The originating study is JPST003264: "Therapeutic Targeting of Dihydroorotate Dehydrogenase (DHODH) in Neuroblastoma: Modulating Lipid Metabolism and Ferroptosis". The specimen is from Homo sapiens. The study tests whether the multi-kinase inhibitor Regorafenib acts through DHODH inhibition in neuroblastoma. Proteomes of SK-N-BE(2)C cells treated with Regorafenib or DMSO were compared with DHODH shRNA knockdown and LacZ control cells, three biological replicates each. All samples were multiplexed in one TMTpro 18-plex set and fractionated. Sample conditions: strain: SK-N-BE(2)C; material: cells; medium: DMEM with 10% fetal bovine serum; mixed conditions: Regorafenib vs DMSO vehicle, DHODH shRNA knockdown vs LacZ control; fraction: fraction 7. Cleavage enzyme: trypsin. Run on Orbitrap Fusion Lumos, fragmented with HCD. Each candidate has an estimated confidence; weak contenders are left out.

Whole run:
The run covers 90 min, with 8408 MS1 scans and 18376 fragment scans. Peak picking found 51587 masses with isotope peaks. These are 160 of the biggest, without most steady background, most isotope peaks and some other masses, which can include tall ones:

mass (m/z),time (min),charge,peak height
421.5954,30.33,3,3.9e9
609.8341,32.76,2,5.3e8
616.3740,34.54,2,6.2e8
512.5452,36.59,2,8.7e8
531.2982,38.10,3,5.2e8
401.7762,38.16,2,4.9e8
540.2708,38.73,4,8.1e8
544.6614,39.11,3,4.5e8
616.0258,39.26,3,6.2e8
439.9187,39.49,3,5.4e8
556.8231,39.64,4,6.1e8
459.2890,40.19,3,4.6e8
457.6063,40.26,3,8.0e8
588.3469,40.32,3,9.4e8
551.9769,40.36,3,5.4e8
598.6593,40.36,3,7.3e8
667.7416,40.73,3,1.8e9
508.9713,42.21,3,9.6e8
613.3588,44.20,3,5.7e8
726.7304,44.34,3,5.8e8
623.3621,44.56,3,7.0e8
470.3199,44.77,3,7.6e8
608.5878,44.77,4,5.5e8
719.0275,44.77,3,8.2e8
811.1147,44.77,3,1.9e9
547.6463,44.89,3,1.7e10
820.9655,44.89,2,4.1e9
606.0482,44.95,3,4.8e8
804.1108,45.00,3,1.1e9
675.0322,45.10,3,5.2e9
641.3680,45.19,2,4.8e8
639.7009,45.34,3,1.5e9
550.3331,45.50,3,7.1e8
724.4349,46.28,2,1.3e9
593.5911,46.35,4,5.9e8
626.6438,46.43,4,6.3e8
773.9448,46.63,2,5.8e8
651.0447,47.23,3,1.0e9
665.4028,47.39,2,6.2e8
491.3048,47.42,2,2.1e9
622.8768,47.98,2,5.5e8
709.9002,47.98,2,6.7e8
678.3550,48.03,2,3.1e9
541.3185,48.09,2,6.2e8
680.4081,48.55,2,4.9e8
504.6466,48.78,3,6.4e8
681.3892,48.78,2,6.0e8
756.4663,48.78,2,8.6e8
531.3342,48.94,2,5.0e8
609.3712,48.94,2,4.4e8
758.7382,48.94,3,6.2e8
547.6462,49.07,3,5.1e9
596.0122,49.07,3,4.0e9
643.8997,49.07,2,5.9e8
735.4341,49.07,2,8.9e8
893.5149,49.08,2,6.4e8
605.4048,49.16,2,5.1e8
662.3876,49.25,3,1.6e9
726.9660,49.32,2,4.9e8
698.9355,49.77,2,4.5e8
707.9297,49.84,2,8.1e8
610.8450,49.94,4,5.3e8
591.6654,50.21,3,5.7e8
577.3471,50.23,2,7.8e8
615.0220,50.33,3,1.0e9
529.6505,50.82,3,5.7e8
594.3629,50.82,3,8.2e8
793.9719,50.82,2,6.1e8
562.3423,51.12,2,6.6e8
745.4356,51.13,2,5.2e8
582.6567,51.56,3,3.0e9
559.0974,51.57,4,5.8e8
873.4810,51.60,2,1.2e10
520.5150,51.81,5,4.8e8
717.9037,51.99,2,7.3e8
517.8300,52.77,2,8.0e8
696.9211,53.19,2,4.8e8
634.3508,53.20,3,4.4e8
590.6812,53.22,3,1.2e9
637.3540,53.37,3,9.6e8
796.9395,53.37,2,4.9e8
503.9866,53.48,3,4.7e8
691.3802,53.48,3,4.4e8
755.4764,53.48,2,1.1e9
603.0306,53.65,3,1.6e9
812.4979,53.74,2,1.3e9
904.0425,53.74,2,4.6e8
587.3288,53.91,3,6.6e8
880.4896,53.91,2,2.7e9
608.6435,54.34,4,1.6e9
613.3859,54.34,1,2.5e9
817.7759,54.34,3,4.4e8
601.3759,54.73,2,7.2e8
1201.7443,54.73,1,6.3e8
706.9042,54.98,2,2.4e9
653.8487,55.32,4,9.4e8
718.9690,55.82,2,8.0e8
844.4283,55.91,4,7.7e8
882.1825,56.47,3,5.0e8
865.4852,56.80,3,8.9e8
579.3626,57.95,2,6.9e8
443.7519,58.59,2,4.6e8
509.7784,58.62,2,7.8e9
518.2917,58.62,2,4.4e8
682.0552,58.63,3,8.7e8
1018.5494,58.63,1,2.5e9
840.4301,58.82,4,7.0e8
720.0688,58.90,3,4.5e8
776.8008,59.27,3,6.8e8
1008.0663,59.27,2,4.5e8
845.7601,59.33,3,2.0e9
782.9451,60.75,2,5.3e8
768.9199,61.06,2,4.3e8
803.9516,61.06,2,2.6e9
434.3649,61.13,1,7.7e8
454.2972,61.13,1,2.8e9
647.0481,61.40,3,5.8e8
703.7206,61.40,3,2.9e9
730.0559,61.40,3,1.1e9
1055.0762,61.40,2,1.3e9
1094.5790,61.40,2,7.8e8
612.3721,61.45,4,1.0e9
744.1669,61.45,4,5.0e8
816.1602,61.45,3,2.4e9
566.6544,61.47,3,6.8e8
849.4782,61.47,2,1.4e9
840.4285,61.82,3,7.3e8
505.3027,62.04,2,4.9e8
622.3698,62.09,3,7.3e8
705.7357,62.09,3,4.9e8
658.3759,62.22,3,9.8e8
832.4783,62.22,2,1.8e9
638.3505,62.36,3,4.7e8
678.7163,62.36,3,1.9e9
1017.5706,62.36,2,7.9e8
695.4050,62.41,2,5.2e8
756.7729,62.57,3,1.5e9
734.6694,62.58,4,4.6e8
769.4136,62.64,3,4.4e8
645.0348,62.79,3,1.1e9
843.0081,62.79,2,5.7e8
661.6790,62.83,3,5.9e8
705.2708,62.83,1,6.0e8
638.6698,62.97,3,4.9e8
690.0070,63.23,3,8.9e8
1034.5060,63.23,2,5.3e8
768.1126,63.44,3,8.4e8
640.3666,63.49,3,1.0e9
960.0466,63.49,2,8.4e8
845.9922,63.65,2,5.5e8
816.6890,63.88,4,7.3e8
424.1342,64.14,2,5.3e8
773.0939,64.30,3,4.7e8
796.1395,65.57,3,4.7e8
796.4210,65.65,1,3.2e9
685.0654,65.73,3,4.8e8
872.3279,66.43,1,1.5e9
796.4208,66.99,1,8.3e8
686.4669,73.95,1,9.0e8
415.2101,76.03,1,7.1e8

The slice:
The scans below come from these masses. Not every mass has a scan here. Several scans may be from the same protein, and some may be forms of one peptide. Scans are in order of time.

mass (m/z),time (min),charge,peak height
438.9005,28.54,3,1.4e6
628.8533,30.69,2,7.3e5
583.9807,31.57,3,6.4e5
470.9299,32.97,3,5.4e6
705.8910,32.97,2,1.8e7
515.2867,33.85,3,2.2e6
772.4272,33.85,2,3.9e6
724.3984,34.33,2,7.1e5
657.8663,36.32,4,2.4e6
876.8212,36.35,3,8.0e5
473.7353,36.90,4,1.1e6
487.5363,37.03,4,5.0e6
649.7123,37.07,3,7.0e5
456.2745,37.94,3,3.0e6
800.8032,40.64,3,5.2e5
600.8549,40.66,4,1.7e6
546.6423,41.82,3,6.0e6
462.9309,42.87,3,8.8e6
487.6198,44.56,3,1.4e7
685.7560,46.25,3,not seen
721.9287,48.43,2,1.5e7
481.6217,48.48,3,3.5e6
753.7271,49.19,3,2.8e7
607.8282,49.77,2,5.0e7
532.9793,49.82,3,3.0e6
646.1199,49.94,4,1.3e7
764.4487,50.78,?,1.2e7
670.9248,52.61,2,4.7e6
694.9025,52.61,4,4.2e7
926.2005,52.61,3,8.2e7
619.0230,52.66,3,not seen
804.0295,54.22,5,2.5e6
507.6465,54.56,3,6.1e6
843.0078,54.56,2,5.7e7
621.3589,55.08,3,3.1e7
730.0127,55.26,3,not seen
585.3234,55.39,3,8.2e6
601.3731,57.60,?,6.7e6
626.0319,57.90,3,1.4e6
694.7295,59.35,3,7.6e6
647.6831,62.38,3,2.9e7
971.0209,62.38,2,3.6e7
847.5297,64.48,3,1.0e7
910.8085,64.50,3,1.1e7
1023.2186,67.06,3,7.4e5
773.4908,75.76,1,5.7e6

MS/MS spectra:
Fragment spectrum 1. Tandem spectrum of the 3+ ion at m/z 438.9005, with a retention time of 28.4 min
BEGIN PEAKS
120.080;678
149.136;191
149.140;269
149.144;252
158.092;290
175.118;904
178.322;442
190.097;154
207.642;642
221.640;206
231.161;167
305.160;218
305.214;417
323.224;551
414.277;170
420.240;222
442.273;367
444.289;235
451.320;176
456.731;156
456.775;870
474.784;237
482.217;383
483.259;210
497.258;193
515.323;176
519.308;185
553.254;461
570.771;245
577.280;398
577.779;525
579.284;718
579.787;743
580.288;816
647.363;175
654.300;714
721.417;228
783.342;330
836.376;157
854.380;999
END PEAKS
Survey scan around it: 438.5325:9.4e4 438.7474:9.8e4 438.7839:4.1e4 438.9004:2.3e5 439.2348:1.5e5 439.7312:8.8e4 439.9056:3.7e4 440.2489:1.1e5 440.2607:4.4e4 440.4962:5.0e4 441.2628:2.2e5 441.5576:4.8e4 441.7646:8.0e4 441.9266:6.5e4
ID: (tmtpro)-RAETAC(cam)FR (confidence 0.99)
From: Serine/threonine-protein kinase MRCK beta (CDC42BPB, Q9Y5S2) (or a close relative)
Matched peaks: y1 +R 175.118 | y3 +C(cam)F 482.217 | y4 +A 553.254 | y5 +T 654.300 | y6 +E 783.342 | y7 +A 854.380 | b1++ +(tmtpro)-R 231.161 | b6++ 497.258 | y1-NH3 158.092 | y2-NH3 305.160 | y7-H2O 836.376 | b2-NH3 515.323 | imm(F) 120.080 | tag ion 305.214

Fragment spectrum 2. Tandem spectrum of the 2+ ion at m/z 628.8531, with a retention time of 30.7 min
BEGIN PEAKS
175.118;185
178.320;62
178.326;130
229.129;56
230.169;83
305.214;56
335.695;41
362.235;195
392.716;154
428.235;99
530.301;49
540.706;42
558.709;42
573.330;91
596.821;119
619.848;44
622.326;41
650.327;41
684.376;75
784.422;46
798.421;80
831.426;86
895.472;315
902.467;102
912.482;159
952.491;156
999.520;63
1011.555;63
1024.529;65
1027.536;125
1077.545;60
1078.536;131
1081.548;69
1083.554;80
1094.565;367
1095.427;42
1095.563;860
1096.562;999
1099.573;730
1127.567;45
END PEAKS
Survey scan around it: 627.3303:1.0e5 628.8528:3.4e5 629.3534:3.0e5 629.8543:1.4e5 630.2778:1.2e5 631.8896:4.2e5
ID: (tmtpro)-GPGGPGGAGVAR (confidence 0.99)
From: Neurogranin (NRGN, Q92686)
Matched peaks: y1 +R 175.118 | y6 530.301 | y8 +PG 684.376 | y10 +GG 798.421 | y11 +P 895.472 | b1 +(tmtpro)-G 362.235 | b4 +PGG 573.330 | b7 +PGG 784.422 | b9 +AG 912.482 | b10 +V 1011.555 | y2-NH3 229.129 | precursor-H2O++ 619.848 | tag ion 305.214

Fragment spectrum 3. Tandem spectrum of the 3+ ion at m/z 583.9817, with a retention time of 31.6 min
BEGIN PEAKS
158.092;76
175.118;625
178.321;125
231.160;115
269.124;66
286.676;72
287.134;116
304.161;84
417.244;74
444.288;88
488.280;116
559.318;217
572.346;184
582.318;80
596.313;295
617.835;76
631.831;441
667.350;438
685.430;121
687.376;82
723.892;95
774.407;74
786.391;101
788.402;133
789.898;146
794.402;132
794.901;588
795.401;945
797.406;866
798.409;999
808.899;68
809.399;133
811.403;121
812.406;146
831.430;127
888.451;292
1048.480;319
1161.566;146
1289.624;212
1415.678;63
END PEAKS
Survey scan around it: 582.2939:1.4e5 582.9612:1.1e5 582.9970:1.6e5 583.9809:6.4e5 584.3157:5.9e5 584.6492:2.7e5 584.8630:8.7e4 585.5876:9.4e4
ID: (tmtpro)-RQLC(cam)GGSQAAIER (confidence 0.99)
From: Ran-binding protein 9 (RANBP9, Q96S59)
Matched peaks: y1 +R 175.118 | y2 +E 304.161 | y3 +I 417.244 | y4 +A 488.280 | y5 +A 559.318 | y6 +Q 687.376 | y7 +S 774.407 | y8 +G 831.430 | y9 +G 888.451 | y10 +C(cam) 1048.480 | y11 +L 1161.566 | y12 +Q 1289.624 | b1++ +(tmtpro)-R 231.160 | b8++ 596.313 | b9++ +A 631.831 | b10++ +A 667.350 | b11++ +I 723.892 | y1-NH3 158.092 | y2-NH3 287.134 | b2-NH3 572.346 | b2-NH3++ 286.676 | b3-NH3 685.430

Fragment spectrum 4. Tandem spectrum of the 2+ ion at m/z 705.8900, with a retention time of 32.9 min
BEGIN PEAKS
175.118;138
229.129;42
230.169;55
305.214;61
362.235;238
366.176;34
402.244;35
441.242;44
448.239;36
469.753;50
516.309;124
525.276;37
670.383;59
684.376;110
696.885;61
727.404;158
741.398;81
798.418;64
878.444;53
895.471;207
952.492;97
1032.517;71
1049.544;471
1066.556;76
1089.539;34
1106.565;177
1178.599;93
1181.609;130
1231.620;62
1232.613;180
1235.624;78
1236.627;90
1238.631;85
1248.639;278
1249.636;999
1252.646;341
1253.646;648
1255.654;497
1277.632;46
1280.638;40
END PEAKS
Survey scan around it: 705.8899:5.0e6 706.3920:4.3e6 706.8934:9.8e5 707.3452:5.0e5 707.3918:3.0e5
Against scan 2, this peptide measures about 154.07 Da heavier. The peaks in common include scan 2's b1, y1, y8, y10 and y11. Shifted by that mass: scan 2's b4 to 727.404 (b6 here), b9 to 1066.556 (b11 here).
ID: (tmtpro)-GPGPGGPGGAGVAR (confidence 0.99)
From: Neurogranin (NRGN, Q92686)
Matched peaks: y1 +R 175.118 | y4 +GVA 402.244 | y8 684.376 | y9 +G 741.398 | y10 +G 798.418 | y11 +P 895.471 | y11++ 448.239 | y12 +G 952.492 | y13 +P 1049.544 | y13++ 525.276 | b1 +(tmtpro)-G 362.235 | b3 +PG 516.309 | b5 +PG 670.383 | b6 +G 727.404 | b11 1066.556 | y2-NH3 229.129 | y11-NH3 878.444 | y13-NH3 1032.517 | precursor-H2O++ 696.885 | int PGPGG 366.176 | tag ion 305.214

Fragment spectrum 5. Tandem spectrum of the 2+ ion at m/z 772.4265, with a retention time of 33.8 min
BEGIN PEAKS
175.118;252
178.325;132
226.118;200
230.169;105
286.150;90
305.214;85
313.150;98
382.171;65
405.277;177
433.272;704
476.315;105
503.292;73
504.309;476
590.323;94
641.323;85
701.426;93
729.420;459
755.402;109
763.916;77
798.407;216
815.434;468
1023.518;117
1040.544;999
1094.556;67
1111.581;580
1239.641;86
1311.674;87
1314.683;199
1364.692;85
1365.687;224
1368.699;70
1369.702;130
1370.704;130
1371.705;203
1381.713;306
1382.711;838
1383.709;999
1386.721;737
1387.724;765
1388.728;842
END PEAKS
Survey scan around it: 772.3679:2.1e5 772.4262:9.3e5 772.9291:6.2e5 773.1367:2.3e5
ID: (tmtpro)-QAPQPQSSLQR (confidence 0.99)
From: Transcriptional repressor p66-beta (GATAD2B, Q8WXI9)
Matched peaks: y1 +R 175.118 | y4 +SLQ 503.292 | y5 +S 590.323 | y7 +PQ 815.434 | y9 +PQ 1040.544 | y10 +A 1111.581 | b1 +(tmtpro)-Q 433.272 | b2 +A 504.309 | b4 +PQ 729.420 | y2-NH3 286.150 | y7-NH3 798.407 | y9-NH3 1023.518 | y10-NH3 1094.556 | a1 405.277 | a2 476.315 | a4 701.426 | precursor-NH3++ 763.916 | int PQ 226.118 | int PQS 313.150 | int PQSSLQ 641.323 | tag ion 305.214

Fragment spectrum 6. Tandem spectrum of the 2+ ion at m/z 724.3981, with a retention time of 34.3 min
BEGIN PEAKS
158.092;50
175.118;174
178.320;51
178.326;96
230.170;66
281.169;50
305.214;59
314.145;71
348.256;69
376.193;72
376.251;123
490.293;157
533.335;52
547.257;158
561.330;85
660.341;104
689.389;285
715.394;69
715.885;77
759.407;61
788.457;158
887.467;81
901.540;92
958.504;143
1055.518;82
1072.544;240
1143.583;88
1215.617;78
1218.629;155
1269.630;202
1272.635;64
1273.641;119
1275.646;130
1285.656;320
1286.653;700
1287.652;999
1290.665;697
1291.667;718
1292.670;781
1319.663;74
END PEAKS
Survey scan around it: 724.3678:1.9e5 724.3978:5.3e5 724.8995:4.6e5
ID: (tmtpro)-ANAQVLGNNSR (confidence 0.99)
From: U3 small nucleolar RNA-associated protein 25 homolog (UTP25, Q68CQ4)
Matched peaks: y1 +R 175.118 | y3 +NS 376.193 | y5 +GN 547.257 | y6 +L 660.341 | y7 +V 759.407 | y8 +Q 887.467 | y9 +A 958.504 | y10 +N 1072.544 | b1 +(tmtpro)-A 376.251 | b2 +N 490.293 | b3 +A 561.330 | b4 +Q 689.389 | b5 +V 788.457 | b6 +L 901.540 | y1-NH3 158.092 | y10-NH3 1055.518 | a1 348.256 | a3 533.335 | precursor-H2O++ 715.394 | precursor-NH3++ 715.885 | int NAQ 314.145 | tag ion 305.214

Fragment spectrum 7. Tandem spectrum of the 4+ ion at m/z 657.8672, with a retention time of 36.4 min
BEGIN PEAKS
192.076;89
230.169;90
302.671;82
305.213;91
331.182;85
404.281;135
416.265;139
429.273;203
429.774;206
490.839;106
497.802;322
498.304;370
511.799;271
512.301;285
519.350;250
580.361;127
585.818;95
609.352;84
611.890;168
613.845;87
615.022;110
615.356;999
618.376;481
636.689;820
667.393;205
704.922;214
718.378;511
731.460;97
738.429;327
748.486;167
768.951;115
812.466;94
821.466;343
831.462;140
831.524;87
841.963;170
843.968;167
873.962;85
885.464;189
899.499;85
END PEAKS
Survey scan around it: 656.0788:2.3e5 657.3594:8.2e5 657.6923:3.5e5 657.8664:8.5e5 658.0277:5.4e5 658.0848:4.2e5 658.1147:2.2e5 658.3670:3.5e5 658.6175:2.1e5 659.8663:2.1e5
ID: (tmtpro)-NQGGGLSSSGAGEGQGPK(tmtpro)K(tmtpro) (confidence 0.90)
From: Bifunctional glutamate/proline--tRNA ligase (EPRS1, P07814)
Matched peaks: y3++ +PK(tmtpro)K(tmtpro) 490.839 | y4++ +G 519.350 | y6++ +GQ 611.890 | y8++ +GE 704.922 | y10++ +GA 768.951 | y11++ +S 812.466 | y13++ +SS 899.499 | b5 718.378 | b6 +L 831.462 | tag ion 305.213

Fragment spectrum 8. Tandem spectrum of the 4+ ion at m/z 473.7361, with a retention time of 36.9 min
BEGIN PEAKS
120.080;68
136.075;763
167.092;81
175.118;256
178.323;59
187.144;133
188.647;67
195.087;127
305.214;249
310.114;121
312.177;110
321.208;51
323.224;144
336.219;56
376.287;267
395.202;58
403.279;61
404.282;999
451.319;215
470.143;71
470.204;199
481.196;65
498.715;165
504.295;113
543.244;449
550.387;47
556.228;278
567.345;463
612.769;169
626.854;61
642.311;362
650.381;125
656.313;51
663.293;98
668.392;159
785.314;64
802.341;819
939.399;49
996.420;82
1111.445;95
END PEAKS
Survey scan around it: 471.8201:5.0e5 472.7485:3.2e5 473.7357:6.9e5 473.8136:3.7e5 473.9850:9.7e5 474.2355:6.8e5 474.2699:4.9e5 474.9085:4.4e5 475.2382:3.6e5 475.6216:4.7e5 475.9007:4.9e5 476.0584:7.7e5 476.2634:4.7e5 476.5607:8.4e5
ID: (tmtpro)-VYTLDGHC(cam)VAC(cam)HR (confidence 0.99)
From: E3 ubiquitin-protein ligase TRIM32 (TRIM32, Q13049)
Matched peaks: y1 +R 175.118 | y2 +H 312.177 | y4 +AC(cam) 543.244 | y5 +V 642.311 | y6 +C(cam) 802.341 | y7 +H 939.399 | y7++ 470.204 | y8 +G 996.420 | y8++ 498.715 | y9 +D 1111.445 | y9++ 556.228 | y10++ +L 612.769 | y11++ +T 663.293 | b1 +(tmtpro)-V 404.282 | b2 +Y 567.345 | b3 +T 668.392 | y6-NH3 785.314 | b3-H2O 650.381 | a1 376.287 | int GH-CO 167.092 | int GH 195.087 | int DGH 310.114 | int DGHC(cam) 470.143 | imm(Y) 136.075 | tag ion 305.214

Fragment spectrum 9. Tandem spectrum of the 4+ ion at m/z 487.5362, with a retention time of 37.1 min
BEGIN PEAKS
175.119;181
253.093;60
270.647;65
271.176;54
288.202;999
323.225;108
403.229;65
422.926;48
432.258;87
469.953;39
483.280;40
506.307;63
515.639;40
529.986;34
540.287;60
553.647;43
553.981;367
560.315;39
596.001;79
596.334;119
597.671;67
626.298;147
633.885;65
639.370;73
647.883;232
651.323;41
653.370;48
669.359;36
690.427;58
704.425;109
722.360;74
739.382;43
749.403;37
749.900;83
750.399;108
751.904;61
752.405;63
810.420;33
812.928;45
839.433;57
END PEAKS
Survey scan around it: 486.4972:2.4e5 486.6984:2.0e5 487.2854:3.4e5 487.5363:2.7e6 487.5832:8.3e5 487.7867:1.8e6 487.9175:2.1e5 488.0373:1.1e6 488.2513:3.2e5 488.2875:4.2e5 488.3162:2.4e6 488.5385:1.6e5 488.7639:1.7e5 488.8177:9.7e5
ID: (tmtpro)-SGNLDK(tmtpro)ALDHLR (confidence 0.85); alternatively (tmtpro)-SGNLDK(tmtpro)ALHDLR (confidence 0.05)
From: Ankyrin-1 (ANK1, P16157)
Matched peaks (first sequence): y1 +R 175.119 | y2 +L 288.202 | y4 +DH 540.287 | y4++ 270.647 | y5 +L 653.370 | b7++ 647.883 | b8++ +L 704.425 | b10+++ +DH 553.981 | y2-NH3 271.176 | b7-NH3++ 639.370 | precursor-NH3++++ 483.280 | int DH 253.093

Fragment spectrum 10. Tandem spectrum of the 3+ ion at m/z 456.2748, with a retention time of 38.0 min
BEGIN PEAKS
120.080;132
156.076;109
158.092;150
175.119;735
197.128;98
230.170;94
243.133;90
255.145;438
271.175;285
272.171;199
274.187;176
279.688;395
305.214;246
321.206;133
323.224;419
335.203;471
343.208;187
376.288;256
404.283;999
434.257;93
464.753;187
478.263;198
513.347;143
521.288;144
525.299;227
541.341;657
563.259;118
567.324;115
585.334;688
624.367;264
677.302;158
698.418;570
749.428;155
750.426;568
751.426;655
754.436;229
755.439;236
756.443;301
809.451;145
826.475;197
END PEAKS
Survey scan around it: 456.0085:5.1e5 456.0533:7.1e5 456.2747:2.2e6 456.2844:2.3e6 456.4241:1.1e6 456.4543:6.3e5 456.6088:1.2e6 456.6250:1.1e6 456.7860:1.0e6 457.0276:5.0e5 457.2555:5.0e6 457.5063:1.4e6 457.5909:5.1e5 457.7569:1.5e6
ID: (tmtpro)-VHQIELAPR (confidence 0.99)
From: Serine/threonine-protein kinase MRCK beta (CDC42BPB, Q9Y5S2)
Matched peaks: y1 +R 175.119 | y2 +P 272.171 | y3 +A 343.208 | y5 +EL 585.334 | y6 +I 698.418 | y7 +Q 826.475 | b1 +(tmtpro)-V 404.283 | b2 +H 541.341 | b2++ 271.175 | b3++ +Q 335.203 | y1-NH3 158.092 | y2-NH3 255.145 | y5-H2O 567.324 | y7-NH3 809.451 | a1 376.288 | a2 513.347 | int IE 243.133 | tag ion 305.214

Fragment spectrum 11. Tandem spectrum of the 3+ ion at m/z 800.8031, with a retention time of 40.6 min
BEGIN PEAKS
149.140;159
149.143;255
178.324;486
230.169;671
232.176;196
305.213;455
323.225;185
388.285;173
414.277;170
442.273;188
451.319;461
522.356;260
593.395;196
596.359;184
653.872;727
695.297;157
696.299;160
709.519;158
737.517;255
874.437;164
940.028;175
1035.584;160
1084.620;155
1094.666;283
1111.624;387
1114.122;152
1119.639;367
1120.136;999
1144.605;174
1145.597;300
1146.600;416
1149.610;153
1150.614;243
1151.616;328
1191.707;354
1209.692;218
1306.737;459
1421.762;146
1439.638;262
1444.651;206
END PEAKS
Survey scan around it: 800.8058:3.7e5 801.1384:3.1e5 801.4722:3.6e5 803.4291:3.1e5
ID: (tmtpro)-K(tmtpro)LEDDRNSLQAAK(tmtpro) (confidence 0.99)
From: Transport and Golgi organization protein 1 homolog (MIA3, Q5JRA6)
Matched peaks: y1 +K(tmtpro) 451.319 | y2 +A 522.356 | y3 +A 593.395 | y8 1191.707 | y8++ 596.359 | y9 +D 1306.737 | y9++ 653.872 | y10 +D 1421.762 | b1 +(tmtpro)-K(tmtpro) 737.517 | b4 +LED 1094.666 | b5 +D 1209.692 | b11++ 940.028 | a1 709.519 | tag ion 305.213

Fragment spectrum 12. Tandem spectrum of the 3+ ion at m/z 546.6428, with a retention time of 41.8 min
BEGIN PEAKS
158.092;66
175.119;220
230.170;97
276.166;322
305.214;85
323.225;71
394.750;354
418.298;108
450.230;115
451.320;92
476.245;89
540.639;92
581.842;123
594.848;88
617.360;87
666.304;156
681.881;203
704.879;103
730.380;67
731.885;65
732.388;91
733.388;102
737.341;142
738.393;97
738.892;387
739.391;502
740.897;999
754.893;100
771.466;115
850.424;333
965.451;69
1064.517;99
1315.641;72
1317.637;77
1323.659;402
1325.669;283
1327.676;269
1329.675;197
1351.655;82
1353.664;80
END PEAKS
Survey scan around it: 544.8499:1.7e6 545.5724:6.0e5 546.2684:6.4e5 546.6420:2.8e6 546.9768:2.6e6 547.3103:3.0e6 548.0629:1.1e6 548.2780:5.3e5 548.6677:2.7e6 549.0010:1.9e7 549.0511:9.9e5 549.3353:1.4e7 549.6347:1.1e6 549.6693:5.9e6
ID: (tmtpro)-IRVDLASETSSR (confidence 0.99)
From: RNA-binding protein 34 (RBM34, P42696)
Matched peaks: y1 +R 175.119 | y4 +TSS 450.230 | y6 +SE 666.304 | y7 +A 737.341 | y8 +L 850.424 | y9 +D 965.451 | y10 +V 1064.517 | b1 +(tmtpro)-I 418.298 | b4++ +RVD 394.750 | b8++ 594.848 | y1-NH3 158.092 | b4-NH3 771.466 | precursor-H2O+++ 540.639 | tag ion 305.214

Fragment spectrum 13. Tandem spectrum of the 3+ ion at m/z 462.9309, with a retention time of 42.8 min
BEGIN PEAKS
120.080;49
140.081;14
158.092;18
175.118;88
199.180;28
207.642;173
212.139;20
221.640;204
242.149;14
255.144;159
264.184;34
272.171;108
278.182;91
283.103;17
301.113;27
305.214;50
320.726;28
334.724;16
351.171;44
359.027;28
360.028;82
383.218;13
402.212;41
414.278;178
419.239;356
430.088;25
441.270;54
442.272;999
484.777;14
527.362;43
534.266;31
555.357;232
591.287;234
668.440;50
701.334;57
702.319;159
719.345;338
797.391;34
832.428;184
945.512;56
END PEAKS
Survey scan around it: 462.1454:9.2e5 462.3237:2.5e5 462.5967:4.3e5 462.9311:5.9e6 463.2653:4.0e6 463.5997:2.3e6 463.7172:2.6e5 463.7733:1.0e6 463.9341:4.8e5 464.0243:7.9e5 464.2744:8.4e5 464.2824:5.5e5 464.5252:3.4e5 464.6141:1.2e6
ID: (tmtpro)-HLLQGDFPR (confidence 0.99)
From: Lysocardiolipin acyltransferase 1 (LCLAT1, Q6UWP7)
Matched peaks: y1 +R 175.118 | y2 +P 272.171 | y3 +F 419.239 | y4 +D 534.266 | y5 +G 591.287 | y6 +Q 719.345 | y7 +L 832.428 | y8 +L 945.512 | b1 +(tmtpro)-H 442.272 | b1++ 221.640 | b2 +L 555.357 | b2++ 278.182 | b3 +L 668.440 | b3++ 334.724 | b6++ +QGD 484.777 | y1-NH3 158.092 | y2-NH3 255.144 | y3-NH3 402.212 | y6-H2O 701.334 | y6-NH3 702.319 | y6-H2O++ 351.171 | a1 414.278 | a2 527.362 | int LQ 242.149 | int QGD 301.113 | imm(F) 120.080 | tag ion 305.214

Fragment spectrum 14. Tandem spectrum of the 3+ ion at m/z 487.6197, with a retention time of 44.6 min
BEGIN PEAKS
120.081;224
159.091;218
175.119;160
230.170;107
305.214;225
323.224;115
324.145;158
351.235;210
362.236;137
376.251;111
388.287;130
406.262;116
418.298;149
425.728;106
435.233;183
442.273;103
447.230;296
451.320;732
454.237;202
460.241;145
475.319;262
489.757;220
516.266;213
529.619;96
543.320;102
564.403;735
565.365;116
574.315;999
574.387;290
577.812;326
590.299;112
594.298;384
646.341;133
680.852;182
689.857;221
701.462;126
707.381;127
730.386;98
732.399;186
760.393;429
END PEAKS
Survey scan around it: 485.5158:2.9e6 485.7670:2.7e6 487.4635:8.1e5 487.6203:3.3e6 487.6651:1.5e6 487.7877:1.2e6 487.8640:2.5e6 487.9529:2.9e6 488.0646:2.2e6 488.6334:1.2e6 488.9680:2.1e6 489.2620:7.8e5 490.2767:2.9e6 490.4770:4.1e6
ID: (tmtpro)-GPDWHLK(tmtpro) (confidence 0.99)
From: Neuroblast differentiation-associated protein AHNAK (AHNAK, Q09666)
Matched peaks: y1 +K(tmtpro) 451.320 | y2 +L 564.403 | y3 +H 701.462 | y3++ 351.235 | b1 +(tmtpro)-G 362.236 | b3 +PD 574.315 | b4 +W 760.393 | a4 732.399 | imm(W) 159.091 | tag ion 305.214

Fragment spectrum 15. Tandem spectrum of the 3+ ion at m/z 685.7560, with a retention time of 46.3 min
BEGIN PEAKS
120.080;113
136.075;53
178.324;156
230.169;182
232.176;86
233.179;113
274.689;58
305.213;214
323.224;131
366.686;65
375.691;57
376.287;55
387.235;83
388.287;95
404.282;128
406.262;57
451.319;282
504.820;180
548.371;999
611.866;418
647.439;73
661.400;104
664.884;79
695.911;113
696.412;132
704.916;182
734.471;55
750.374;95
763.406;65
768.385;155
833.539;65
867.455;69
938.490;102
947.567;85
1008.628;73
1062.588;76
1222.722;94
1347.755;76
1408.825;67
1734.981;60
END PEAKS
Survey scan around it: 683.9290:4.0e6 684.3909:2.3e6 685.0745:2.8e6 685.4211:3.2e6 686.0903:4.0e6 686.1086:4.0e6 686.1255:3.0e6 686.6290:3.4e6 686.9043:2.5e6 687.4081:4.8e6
ID: (tmtpro)-VK(tmtpro)GDVDVSVPK(tmtpro) (confidence 0.99)
From: Neuroblast differentiation-associated protein AHNAK (AHNAK, Q09666)
Matched peaks: y1 +K(tmtpro) 451.319 | y2 +P 548.371 | y2++ 274.689 | y3 +V 647.439 | y4 +S 734.471 | y5 +V 833.539 | b1 +(tmtpro)-V 404.282 | b4 +K(tmtpro)GD 1008.628 | b4++ 504.820 | b6 +VD 1222.722 | b6++ 611.866 | b7++ +V 661.400 | b8 +S 1408.825 | b8++ 704.916 | b8-H2O++ 695.911 | a1 376.287 | tag ion 305.213 | b8-H2O++ isotope 696.412

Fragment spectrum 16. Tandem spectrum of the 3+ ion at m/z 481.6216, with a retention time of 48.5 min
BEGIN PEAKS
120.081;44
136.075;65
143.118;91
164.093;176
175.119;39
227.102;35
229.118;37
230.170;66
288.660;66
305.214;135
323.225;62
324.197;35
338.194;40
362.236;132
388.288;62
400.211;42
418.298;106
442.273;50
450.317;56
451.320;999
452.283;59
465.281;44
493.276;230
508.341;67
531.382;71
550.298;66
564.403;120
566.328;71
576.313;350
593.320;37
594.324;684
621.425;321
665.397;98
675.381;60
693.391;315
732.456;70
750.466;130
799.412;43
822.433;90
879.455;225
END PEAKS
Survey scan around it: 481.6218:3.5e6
ID: (tmtpro)-GMTVEGLK(tmtpro) (confidence 0.99)
From: Bifunctional glutamate/proline--tRNA ligase (EPRS1, P07814)
Matched peaks: y1 +K(tmtpro) 451.320 | y2 +L 564.403 | y3 +G 621.425 | y4 +E 750.466 | b1 +(tmtpro)-G 362.236 | b2 +M 493.276 | b3 +T 594.324 | b4 +V 693.391 | b5 +E 822.433 | b6 +G 879.455 | y4-H2O 732.456 | b3-H2O 576.313 | b4-H2O 675.381 | a2 465.281 | a3 566.328 | a4 665.397 | int VE 229.118 | tag ion 305.214

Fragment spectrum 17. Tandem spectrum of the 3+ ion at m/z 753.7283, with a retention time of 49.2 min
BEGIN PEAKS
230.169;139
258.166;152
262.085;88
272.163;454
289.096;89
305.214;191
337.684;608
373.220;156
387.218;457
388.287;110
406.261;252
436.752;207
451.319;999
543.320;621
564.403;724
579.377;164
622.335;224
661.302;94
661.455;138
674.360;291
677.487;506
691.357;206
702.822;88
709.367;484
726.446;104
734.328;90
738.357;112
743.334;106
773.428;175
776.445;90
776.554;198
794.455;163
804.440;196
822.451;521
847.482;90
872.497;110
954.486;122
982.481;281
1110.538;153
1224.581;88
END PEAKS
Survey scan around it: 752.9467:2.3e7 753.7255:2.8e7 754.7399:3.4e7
ID: (tmtpro)-THMVVANTMEDFQK(tmtpro) (confidence 0.99)
From: Bifunctional glutamate/proline--tRNA ligase (EPRS1, P07814)
Matched peaks: y1 +K(tmtpro) 451.319 | y2 +Q 579.377 | y3 +F 726.446 | b1 +(tmtpro)-T 406.261 | b2 +H 543.320 | b2++ 272.163 | b3 +M 674.360 | b3++ 337.684 | b4 +V 773.428 | b4++ 387.218 | b5 +V 872.497 | b5++ 436.752 | tag ion 305.214

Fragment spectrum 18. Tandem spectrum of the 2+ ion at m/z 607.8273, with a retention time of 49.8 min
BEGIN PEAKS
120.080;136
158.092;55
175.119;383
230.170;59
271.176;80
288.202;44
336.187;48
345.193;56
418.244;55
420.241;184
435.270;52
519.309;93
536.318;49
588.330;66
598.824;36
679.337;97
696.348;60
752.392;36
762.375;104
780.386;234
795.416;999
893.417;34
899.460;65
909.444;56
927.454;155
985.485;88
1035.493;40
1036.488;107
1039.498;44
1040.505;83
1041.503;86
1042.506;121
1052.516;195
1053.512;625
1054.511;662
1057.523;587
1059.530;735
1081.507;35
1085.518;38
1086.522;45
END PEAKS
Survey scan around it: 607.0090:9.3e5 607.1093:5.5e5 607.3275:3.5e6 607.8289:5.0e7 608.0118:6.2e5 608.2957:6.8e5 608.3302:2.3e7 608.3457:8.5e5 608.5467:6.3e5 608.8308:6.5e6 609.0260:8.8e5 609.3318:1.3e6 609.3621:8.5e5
ID: (tmtpro)-DVC(cam)TFLR (confidence 0.99)
From: Cytochrome c1, heme protein, mitochondrial (CYC1, P08574)
Matched peaks: y1 +R 175.119 | y2 +L 288.202 | y3 +F 435.270 | y4 +T 536.318 | y5 +C(cam) 696.348 | y6 +V 795.416 | b1 +(tmtpro)-D 420.241 | b2 +V 519.309 | b3 +C(cam) 679.337 | b4 +T 780.386 | b5 +F 927.454 | y1-NH3 158.092 | y2-NH3 271.176 | y3-NH3 418.244 | b4-H2O 762.375 | b5-H2O 909.444 | a4 752.392 | a5 899.460 | precursor-H2O++ 598.824 | imm(F) 120.080

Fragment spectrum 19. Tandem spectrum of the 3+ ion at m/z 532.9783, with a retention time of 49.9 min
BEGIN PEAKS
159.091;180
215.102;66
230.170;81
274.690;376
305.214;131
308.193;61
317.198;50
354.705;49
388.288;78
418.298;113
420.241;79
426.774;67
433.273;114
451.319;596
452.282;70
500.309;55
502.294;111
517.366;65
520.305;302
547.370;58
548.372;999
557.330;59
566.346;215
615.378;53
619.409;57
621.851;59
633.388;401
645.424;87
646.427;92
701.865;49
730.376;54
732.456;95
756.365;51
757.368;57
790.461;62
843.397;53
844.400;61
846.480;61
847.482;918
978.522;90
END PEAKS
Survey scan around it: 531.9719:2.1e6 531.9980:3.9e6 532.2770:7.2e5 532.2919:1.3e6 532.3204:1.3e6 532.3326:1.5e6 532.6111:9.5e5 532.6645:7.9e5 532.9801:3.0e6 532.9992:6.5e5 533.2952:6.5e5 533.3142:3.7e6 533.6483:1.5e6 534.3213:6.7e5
ID: (tmtpro)-QSLVDMAPK(tmtpro) (confidence 0.99)
From: DNA-directed RNA polymerases I, II, and III subunit RPABC1 (POLR2E, P19388)
Matched peaks: y1 +K(tmtpro) 451.319 | y2 +P 548.372 | y2++ 274.690 | y3 +A 619.409 | b1 +(tmtpro)-Q 433.273 | b2 +S 520.305 | b3 +L 633.388 | b4 +V 732.456 | b5 +D 847.482 | b6 +M 978.522 | b2-H2O 502.294 | b3-H2O 615.378 | int VD 215.102 | tag ion 305.214

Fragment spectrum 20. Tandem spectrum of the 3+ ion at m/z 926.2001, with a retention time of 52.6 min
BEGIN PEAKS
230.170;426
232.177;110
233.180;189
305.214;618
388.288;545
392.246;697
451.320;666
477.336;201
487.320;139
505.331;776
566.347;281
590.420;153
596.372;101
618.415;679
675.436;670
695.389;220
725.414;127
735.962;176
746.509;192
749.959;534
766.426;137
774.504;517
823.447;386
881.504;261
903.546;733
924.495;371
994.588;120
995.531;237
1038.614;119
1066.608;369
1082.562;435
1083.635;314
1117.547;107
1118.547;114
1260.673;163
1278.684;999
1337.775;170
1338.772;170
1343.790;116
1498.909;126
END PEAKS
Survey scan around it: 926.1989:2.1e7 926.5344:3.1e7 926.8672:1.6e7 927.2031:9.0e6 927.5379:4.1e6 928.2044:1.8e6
ID: (tmtpro)-SLIGVEYK(tmtpro)PVSATGAEDK(tmtpro) (confidence 0.99)
From: Bifunctional glutamate/proline--tRNA ligase (EPRS1, P07814)
Matched peaks: y1 +K(tmtpro) 451.320 | y2 +D 566.347 | y3 +E 695.389 | y4 +A 766.426 | y5 +G 823.447 | y6 +T 924.495 | y7 +A 995.531 | y8 +S 1082.562 | y10 +PV 1278.684 | b1 +(tmtpro)-S 392.246 | b2 +L 505.331 | b3 +I 618.415 | b4 +G 675.436 | b5 +V 774.504 | b6 +E 903.546 | b7 +Y 1066.608 | b8 +K(tmtpro) 1498.909 | b8++ 749.959 | y10-H2O 1260.673 | b2-H2O 487.320 | a2 477.336 | a3 590.420 | a5 746.509 | a7 1038.614 | int YK(tmtpro) 596.372 | int EYK(tmtpro) 725.414 | tag ion 305.214

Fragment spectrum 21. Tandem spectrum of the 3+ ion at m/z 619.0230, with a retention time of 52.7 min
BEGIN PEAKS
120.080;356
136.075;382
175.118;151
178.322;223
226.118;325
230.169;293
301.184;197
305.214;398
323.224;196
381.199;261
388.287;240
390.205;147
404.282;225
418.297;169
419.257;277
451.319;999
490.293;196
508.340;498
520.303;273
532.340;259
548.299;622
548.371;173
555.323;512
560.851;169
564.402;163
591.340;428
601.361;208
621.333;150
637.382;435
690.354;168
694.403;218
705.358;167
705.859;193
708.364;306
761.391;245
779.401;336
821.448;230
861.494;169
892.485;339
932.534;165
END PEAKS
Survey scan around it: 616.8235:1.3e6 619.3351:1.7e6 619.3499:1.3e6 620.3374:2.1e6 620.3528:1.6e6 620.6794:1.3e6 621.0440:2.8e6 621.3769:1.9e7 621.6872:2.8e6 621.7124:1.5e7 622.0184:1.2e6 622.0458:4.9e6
ID: (tmtpro)-VC(cam)QSLINVEGK(tmtpro) (confidence 0.98)
From: Type 1 phosphatidylinositol 4,5-bisphosphate 4-phosphatase (PIP4P1, Q86T03)
Matched peaks: y1 +K(tmtpro) 451.319 | y2 +G 508.340 | y3 +E 637.382 | b1 +(tmtpro)-V 404.282 | b4 +C(cam)QS 779.401 | b5 +L 892.485 | b4-H2O 761.391 | tag ion 305.214

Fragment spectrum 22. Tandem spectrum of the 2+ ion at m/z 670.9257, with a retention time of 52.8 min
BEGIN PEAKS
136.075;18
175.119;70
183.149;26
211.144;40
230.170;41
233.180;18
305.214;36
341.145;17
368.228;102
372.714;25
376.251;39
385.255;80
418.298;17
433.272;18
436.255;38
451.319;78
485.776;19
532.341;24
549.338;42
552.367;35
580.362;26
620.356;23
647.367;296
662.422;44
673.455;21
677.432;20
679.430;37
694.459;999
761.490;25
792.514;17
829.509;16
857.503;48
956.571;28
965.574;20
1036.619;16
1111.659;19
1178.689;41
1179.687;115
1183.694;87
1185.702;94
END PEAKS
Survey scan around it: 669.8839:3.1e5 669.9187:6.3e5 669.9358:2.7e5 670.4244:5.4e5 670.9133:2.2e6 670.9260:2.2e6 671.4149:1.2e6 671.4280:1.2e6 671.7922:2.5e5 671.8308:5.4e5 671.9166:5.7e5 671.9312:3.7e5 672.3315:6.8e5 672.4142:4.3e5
ID: no confident match
Part of the spectrum fits: (tmtpro)-AGVDPLVPLR, charge 2, m/z 670.91; its peaks: y1 175.119 | y3 385.255 | b2 433.272 | b3 532.341 | b4 647.367 | y6 694.459 | b6 857.503 | b7 956.571 | y9 965.574

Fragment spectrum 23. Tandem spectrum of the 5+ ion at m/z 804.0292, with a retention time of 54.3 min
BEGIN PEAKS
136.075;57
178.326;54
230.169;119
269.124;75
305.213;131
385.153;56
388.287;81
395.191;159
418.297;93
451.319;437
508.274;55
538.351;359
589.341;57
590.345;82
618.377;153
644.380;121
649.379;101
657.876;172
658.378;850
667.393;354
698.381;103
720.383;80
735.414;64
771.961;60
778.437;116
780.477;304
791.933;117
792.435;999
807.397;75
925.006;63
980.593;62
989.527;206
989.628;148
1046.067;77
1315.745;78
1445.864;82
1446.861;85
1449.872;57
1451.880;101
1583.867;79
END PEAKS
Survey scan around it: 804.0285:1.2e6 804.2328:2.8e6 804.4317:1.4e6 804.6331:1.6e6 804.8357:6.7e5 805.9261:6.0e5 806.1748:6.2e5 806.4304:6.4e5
ID: (tmtpro)-TGQEYK(tmtpro)PGNPPAEIGQNISSNSSASILESK(tmtpro) (confidence 0.90)
From: Bifunctional glutamate/proline--tRNA ligase (EPRS1, P07814)
Matched peaks: y1 +K(tmtpro) 451.319 | y2 +S 538.351 | y3 +E 667.393 | y4 +L 780.477 | y6 +SI 980.593 | b4 720.383 | b6 +YK(tmtpro) 1315.745 | b6++ 658.378 | b8++ +PG 735.414 | b9 +N 1583.867 | b9++ 792.435 | b12++ +PPA 925.006 | b13++ +E 989.527 | b14++ +I 1046.067 | y3-H2O 649.379 | int PGN 269.124 | int PPAE 395.191 | int PPAEI 508.274 | imm(Y) 136.075 | tag ion 305.213

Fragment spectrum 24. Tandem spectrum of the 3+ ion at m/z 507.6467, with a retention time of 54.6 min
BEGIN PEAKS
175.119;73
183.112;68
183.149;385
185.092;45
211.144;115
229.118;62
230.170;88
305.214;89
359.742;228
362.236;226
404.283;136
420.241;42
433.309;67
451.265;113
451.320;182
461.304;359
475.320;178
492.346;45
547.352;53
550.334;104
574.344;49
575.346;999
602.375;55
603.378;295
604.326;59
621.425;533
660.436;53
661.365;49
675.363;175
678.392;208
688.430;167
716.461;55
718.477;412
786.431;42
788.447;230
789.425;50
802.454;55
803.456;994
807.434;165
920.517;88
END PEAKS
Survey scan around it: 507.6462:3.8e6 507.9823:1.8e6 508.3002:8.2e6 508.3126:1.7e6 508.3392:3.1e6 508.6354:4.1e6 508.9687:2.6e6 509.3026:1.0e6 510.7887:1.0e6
ID: (tmtpro)-GVNLDPLGK(tmtpro) (confidence 0.99)
From: 28S rRNA (cytosine(4447)-C(5))-methyltransferase (NOP2, P46087)
Matched peaks: y1 +K(tmtpro) 451.320 | y3 +LG 621.425 | y4 +P 718.477 | y4++ 359.742 | b1 +(tmtpro)-G 362.236 | b2 +V 461.304 | b3 +N 575.346 | b4 +L 688.430 | b5 +D 803.456 | b5-NH3 786.431 | a2 433.309 | a3 547.352 | a4 660.436 | int PL-CO 183.149 | int PL 211.144 | int LD 229.118 | tag ion 305.214

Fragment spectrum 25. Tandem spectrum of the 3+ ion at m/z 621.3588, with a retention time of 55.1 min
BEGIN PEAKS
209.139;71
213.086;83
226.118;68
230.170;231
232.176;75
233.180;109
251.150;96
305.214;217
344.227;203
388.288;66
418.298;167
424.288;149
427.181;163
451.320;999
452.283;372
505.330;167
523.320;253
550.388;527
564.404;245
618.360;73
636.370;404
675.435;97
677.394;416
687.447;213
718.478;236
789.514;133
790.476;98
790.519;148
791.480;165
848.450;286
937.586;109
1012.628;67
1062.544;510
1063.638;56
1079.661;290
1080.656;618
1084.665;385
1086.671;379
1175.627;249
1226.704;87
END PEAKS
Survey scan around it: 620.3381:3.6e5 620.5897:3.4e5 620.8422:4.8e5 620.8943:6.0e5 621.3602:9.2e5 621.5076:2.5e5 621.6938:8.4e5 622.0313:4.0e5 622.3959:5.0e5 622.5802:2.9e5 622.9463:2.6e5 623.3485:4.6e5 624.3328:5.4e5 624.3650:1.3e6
ID: (tmtpro)-ISMPDVDLHVK(tmtpro) (confidence 0.99)
From: Neuroblast differentiation-associated protein AHNAK (AHNAK, Q09666)
Matched peaks: y1 +K(tmtpro) 451.320 | y2 +V 550.388 | y3 +H 687.447 | y3++ 344.227 | y8 1226.704 | b1 +(tmtpro)-I 418.298 | b2 +S 505.330 | b3 +M 636.370 | b5 +PD 848.450 | b7 +VD 1062.544 | b8 +L 1175.627 | b3-H2O 618.360 | int PD 213.086 | int LH 251.150 | int PDVD 427.181 | tag ion 305.214

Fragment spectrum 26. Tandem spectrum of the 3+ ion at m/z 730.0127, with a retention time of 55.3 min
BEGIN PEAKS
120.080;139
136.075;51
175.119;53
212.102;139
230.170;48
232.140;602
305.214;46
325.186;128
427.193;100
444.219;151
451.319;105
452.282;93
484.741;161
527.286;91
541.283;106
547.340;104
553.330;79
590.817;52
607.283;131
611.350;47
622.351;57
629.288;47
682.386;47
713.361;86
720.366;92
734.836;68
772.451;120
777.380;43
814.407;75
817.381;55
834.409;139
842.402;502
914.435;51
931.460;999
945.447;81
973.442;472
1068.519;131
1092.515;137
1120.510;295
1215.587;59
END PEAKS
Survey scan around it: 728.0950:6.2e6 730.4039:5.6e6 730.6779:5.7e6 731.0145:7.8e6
ID: (tmtpro)-FTC(cam)EMFHPNIYPDGR (confidence 0.99)
From: Ubiquitin-conjugating enzyme E2 G2 (UBE2G2, P60604)
Matched peaks: y1 +R 175.119 | y2 +G 232.140 | y4 +PD 444.219 | y5 +Y 607.283 | y6 +I 720.366 | y7 +N 834.409 | y8 +P 931.460 | y9 +H 1068.519 | y10 +F 1215.587 | b1 +(tmtpro)-F 452.282 | b2 +T 553.330 | b3 +C(cam) 713.361 | b4 +E 842.402 | b5 +M 973.442 | b6 +F 1120.510 | b7++ +H 629.288 | b9++ +PN 734.836 | y4-NH3 427.193 | y7-NH3 817.381 | y8-NH3 914.435 | a4 814.407 | a5 945.447 | a6 1092.515 | int PN 212.102 | int PNI 325.186 | imm(F) 120.080 | imm(Y) 136.075 | tag ion 305.214

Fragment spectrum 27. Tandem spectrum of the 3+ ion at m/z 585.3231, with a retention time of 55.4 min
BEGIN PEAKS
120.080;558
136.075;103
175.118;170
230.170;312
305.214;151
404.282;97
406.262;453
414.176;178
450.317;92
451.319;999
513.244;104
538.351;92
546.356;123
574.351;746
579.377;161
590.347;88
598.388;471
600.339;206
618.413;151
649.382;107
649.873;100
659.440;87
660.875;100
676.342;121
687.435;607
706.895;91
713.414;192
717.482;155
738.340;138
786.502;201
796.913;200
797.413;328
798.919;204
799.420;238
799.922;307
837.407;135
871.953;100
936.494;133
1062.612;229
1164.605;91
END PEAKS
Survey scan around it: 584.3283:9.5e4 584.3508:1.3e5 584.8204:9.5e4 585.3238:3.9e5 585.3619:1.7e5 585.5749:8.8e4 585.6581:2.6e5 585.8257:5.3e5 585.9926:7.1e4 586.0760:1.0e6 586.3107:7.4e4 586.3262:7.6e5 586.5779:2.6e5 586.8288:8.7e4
ID: (tmtpro)-ERVEFILEQMR (confidence 0.99)
From: 26S proteasome non-ATPase regulatory subunit 12 (PSMD12, O00232)
Matched peaks: y1 +R 175.118 | y5 676.342 | y7 +FI 936.494 | y9 +VE 1164.605 | b8++ 660.875 | a1 406.262 | imm(F) 120.080 | tag ion 305.214
Looks chimeric with: (tmtpro)-TPALVFEHVNNTDFK(tmtpro), charge 4, m/z 585.83; its peaks: y1 451.319 | b3 574.351 | y2 598.388 | b4 687.435 | y3 713.414 | b5 786.502 | b7 1062.612

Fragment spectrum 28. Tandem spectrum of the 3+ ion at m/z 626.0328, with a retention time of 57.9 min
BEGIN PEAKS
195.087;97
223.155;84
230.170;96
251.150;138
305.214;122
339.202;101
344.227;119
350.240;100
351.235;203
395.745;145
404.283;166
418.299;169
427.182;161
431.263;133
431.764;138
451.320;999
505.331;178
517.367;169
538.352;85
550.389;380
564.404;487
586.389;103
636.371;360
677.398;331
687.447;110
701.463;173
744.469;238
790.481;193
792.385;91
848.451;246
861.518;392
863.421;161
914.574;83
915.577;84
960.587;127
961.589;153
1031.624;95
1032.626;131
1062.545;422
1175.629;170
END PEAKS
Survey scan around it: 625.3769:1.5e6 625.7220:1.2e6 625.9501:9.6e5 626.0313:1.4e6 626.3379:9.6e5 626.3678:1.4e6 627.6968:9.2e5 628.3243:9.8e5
ID: (tmtpro)-ISMPDVDLHLK(tmtpro) (confidence 0.99)
From: Neuroblast differentiation-associated protein AHNAK (AHNAK, Q09666)
Matched peaks: y1 +K(tmtpro) 451.320 | y2 +L 564.404 | y3 +H 701.463 | y3++ 351.235 | b1 +(tmtpro)-I 418.299 | b2 +S 505.331 | b3 +M 636.371 | b5 +PD 848.451 | b7 +VD 1062.545 | b8 +L 1175.629 | int LH-CO 223.155 | int LH 251.150 | int PDVD 427.182 | tag ion 305.214
Looks chimeric with: (tmtpro)-VLC(cam)LAVAVGHVK(tmtpro), charge 3, m/z 625.39; its peaks: b2 517.367 | y2 550.389 | b3 677.398 | y3 687.447 | y4 744.469 | b4 790.481 | b5 861.518 | y6 914.574 | b6 960.587 | b7 1031.624

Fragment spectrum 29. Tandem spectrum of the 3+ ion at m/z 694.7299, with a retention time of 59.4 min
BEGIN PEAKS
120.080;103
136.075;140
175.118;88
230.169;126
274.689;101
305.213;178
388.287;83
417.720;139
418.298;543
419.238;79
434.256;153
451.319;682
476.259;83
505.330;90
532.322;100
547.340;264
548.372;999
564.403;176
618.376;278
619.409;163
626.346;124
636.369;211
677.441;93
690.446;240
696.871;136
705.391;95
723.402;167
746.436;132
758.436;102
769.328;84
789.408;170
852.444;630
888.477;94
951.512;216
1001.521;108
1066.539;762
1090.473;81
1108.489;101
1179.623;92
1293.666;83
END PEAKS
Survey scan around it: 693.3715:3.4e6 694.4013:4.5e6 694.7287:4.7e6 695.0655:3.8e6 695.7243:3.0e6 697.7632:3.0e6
ID: (tmtpro)-ISMSEVDLNVAAPK(tmtpro) (confidence 0.99)
From: Neuroblast differentiation-associated protein AHNAK (AHNAK, Q09666)
Matched peaks: y1 +K(tmtpro) 451.319 | y2 +P 548.372 | y2++ 274.689 | y3 +A 619.409 | y4 +A 690.446 | b1 +(tmtpro)-I 418.298 | b2 +S 505.330 | b3 +M 636.369 | b4 +S 723.402 | b5 +E 852.444 | b6 +V 951.512 | b7 +D 1066.539 | b8 +L 1179.623 | b9 +N 1293.666 | b4-H2O 705.391 | tag ion 305.213

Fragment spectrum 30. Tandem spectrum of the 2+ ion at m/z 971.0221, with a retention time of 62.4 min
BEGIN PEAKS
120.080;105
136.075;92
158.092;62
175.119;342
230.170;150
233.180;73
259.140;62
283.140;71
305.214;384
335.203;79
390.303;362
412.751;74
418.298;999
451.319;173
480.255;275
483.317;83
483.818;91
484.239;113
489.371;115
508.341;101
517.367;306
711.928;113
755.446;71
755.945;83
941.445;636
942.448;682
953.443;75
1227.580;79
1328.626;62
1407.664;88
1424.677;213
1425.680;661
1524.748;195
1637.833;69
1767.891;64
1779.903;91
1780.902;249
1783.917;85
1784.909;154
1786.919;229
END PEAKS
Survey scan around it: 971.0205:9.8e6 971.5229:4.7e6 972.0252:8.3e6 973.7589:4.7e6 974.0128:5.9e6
ID: (tmtpro)-LVPTGLDFGQEGFTR (confidence 0.90)
From: 28S rRNA (cytosine(4447)-C(5))-methyltransferase (NOP2, P46087)
Matched peaks: y1 +R 175.119 | y4 +GFT 480.255 | y8 941.445 | y13 1424.677 | b1 +(tmtpro)-L 418.298 | b2 +V 517.367 | y1-NH3 158.092 | y2-NH3 259.140 | a1 390.303 | a2 489.371 | int PTGLD 484.239 | imm(F) 120.080 | tag ion 305.214 | y8 isotope 942.448

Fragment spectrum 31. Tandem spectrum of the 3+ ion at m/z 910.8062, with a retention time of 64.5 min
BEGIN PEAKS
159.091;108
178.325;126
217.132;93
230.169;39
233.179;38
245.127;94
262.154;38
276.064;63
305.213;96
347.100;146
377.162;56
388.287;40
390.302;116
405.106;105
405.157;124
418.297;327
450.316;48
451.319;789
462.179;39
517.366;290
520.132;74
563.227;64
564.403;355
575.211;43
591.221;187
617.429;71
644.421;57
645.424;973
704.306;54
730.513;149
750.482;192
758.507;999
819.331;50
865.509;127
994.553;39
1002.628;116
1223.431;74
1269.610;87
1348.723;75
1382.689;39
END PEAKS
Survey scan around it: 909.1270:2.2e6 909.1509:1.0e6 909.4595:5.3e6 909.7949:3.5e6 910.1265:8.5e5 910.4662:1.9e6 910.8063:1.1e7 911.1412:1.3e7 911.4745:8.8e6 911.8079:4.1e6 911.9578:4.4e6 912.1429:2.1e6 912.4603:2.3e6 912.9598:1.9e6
ID: (tmtpro)-IVQIPFC(cam)GEIDC(cam)EDWIK(tmtpro) (confidence 0.99)
From: Bifunctional glutamate/proline--tRNA ligase (EPRS1, P07814)
Matched peaks: y1 +K(tmtpro) 451.319 | y2 +I 564.403 | y3 +W 750.482 | y4 +D 865.509 | y5 +E 994.553 | y7 +DC(cam) 1269.610 | y8 +I 1382.689 | b1 +(tmtpro)-I 418.297 | b2 +V 517.366 | b3 +Q 645.424 | b4 +I 758.507 | b6 +PF 1002.628 | b9 +C(cam)GE 1348.723 | a1 390.302 | a3 617.429 | a4 730.513 | int PF-CO 217.132 | int PF 245.127 | int DC(cam) 276.064 | int C(cam)GE 347.100 | int DC(cam)E 405.106 | int PFC(cam) 405.157 | int PFC(cam)G 462.179 | int DC(cam)ED 520.132 | int PFC(cam)GE 591.221 | int PFC(cam)GEI 704.306 | imm(W) 159.091 | tag ion 305.213

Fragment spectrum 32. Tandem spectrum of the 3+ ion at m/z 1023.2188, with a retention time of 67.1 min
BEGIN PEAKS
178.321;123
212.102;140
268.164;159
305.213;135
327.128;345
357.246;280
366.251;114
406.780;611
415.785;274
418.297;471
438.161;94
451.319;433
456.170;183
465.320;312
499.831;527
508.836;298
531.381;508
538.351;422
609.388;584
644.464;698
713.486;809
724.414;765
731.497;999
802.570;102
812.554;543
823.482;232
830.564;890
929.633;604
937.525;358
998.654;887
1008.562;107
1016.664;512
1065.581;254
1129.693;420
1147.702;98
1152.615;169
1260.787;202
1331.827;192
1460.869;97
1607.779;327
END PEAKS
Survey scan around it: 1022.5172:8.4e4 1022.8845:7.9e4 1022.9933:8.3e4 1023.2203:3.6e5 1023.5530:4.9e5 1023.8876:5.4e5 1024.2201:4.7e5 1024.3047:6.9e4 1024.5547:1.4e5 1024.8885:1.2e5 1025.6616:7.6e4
ID: (tmtpro)-ILLSVVSMLAEPNDESGANVDASK(tmtpro) (confidence 0.99)
From: Ubiquitin-conjugating enzyme E2 G2 (UBE2G2, P60604)
Matched peaks: y1 +K(tmtpro) 451.319 | y2 +S 538.351 | y3 +A 609.388 | y4 +D 724.414 | y5 +V 823.482 | y6 +N 937.525 | y7 +A 1008.562 | y8 +G 1065.581 | y9 +S 1152.615 | y13 1607.779 | b1 +(tmtpro)-I 418.297 | b2 +L 531.381 | b3 +L 644.464 | b4 +S 731.497 | b5 +V 830.564 | b6 +V 929.633 | b7 +S 1016.664 | b8 +M 1147.702 | b9 +L 1260.787 | b10 +A 1331.827 | b11 +E 1460.869 | b4-H2O 713.486 | b5-H2O 812.554 | b7-H2O 998.654 | b8-H2O 1129.693 | a5 802.570 | int PN 212.102 | int PND 327.128 | int EPND 456.170 | tag ion 305.213

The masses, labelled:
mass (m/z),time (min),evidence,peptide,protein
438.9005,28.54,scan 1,(tmtpro)-RAETAC(cam)FR,CDC42BPB (or a close relative)
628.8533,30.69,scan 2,(tmtpro)-GPGGPGGAGVAR,NRGN
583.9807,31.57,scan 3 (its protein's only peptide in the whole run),(tmtpro)-RQLC(cam)GGSQAAIER,RANBP9 (rests on one peptide)
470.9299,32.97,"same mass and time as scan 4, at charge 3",(tmtpro)-GPGPGGPGGAGVAR,NRGN
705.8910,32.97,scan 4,(tmtpro)-GPGPGGPGGAGVAR,NRGN
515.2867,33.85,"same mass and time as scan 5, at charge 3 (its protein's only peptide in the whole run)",(tmtpro)-QAPQPQSSLQR,GATAD2B (rests on one peptide)
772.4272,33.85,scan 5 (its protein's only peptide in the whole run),(tmtpro)-QAPQPQSSLQR,GATAD2B (rests on one peptide)
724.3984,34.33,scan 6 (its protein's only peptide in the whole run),(tmtpro)-ANAQVLGNNSR,UTP25 (rests on one peptide)
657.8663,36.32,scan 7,(tmtpro)-NQGGGLSSSGAGEGQGPK(tmtpro)K(tmtpro),EPRS1
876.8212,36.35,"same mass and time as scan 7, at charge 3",(tmtpro)-NQGGGLSSSGAGEGQGPK(tmtpro)K(tmtpro),EPRS1
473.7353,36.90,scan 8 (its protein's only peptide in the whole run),(tmtpro)-VYTLDGHC(cam)VAC(cam)HR,TRIM32 (rests on one peptide)
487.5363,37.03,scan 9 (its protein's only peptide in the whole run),(tmtpro)-SGNLDK(tmtpro)ALDHLR,ANK1 (rests on one peptide)
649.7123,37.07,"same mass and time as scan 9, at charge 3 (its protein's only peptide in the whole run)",(tmtpro)-SGNLDK(tmtpro)ALDHLR,ANK1 (rests on one peptide)
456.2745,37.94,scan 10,(tmtpro)-VHQIELAPR,CDC42BPB
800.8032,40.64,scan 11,(tmtpro)-K(tmtpro)LEDDRNSLQAAK(tmtpro),MIA3
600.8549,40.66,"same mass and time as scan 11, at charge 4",(tmtpro)-K(tmtpro)LEDDRNSLQAAK(tmtpro),MIA3
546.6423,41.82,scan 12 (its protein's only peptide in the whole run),(tmtpro)-IRVDLASETSSR,RBM34 (rests on one peptide)
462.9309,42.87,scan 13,(tmtpro)-HLLQGDFPR,LCLAT1
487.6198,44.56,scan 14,(tmtpro)-GPDWHLK(tmtpro),AHNAK
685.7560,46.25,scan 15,(tmtpro)-VK(tmtpro)GDVDVSVPK(tmtpro),AHNAK
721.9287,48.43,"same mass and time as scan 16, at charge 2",(tmtpro)-GMTVEGLK(tmtpro),EPRS1
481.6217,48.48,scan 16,(tmtpro)-GMTVEGLK(tmtpro),EPRS1
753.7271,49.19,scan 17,(tmtpro)-THMVVANTMEDFQK(tmtpro),EPRS1
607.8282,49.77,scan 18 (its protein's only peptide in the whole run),(tmtpro)-DVC(cam)TFLR,CYC1 (rests on one peptide)
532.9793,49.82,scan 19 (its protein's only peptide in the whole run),(tmtpro)-QSLVDMAPK(tmtpro),POLR2E (rests on one peptide)
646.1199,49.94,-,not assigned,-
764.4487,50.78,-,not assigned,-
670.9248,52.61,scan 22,not assigned,-
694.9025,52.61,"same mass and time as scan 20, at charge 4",(tmtpro)-SLIGVEYK(tmtpro)PVSATGAEDK(tmtpro),EPRS1
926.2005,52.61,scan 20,(tmtpro)-SLIGVEYK(tmtpro)PVSATGAEDK(tmtpro),EPRS1
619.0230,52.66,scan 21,(tmtpro)-VC(cam)QSLINVEGK(tmtpro),PIP4P1
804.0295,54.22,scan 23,(tmtpro)-TGQEYK(tmtpro)PGNPPAEIGQNISSNSSASILESK(tmtpro),EPRS1
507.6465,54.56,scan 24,(tmtpro)-GVNLDPLGK(tmtpro),NOP2
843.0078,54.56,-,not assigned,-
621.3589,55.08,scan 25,(tmtpro)-ISMPDVDLHVK(tmtpro),AHNAK
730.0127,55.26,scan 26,(tmtpro)-FTC(cam)EMFHPNIYPDGR,UBE2G2
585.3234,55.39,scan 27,(tmtpro)-ERVEFILEQMR,PSMD12
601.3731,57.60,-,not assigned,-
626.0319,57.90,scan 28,(tmtpro)-ISMPDVDLHLK(tmtpro),AHNAK
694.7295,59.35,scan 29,(tmtpro)-ISMSEVDLNVAAPK(tmtpro),AHNAK
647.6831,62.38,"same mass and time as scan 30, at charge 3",(tmtpro)-LVPTGLDFGQEGFTR,NOP2
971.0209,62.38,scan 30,(tmtpro)-LVPTGLDFGQEGFTR,NOP2
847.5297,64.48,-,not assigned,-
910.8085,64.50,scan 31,(tmtpro)-IVQIPFC(cam)GEIDC(cam)EDWIK(tmtpro),EPRS1
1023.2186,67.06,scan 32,(tmtpro)-ILLSVVSMLAEPNDESGANVDASK(tmtpro),UBE2G2
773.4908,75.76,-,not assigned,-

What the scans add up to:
- Scans 1 and 10: 2 peptides of Serine/threonine-protein kinase MRCK beta (CDC42BPB, Q9Y5S2). These scans cover residues 115-122 and 1281-1289 of its 1711 residues. 1 of the peptides could also come from a close relative.
- Scans 2 and 4: 2 peptides of Neurogranin (NRGN, Q92686). These scans cover residues 55-68 of its 78 residues.
- Scans 7, 16, 17, 20, 23 and 31: 6 peptides of Bifunctional glutamate/proline--tRNA ligase (EPRS1, P07814). These scans cover residues 465-472, 795-824, 944-961, 992-1010, 1422-1435 and 1442-1458 of its 1512 residues.
- Scans 14, 15, 25, 28 and 29: 5 peptides of Neuroblast differentiation-associated protein AHNAK (AHNAK, Q09666). These scans cover residues 569-582, 697-707, 742-748, 818-828 and 1209-1219 of its 5890 residues.
- Scans 24 and 30: 2 peptides of 28S rRNA (cytosine(4447)-C(5))-methyltransferase (NOP2, P46087). These scans cover residues 332-340 and 539-553 of its 812 residues.
- Scans 26 and 32: 2 peptides of Ubiquitin-conjugating enzyme E2 G2 (UBE2G2, P60604). These scans cover residues 73-87 and 119-142 of its 165 residues.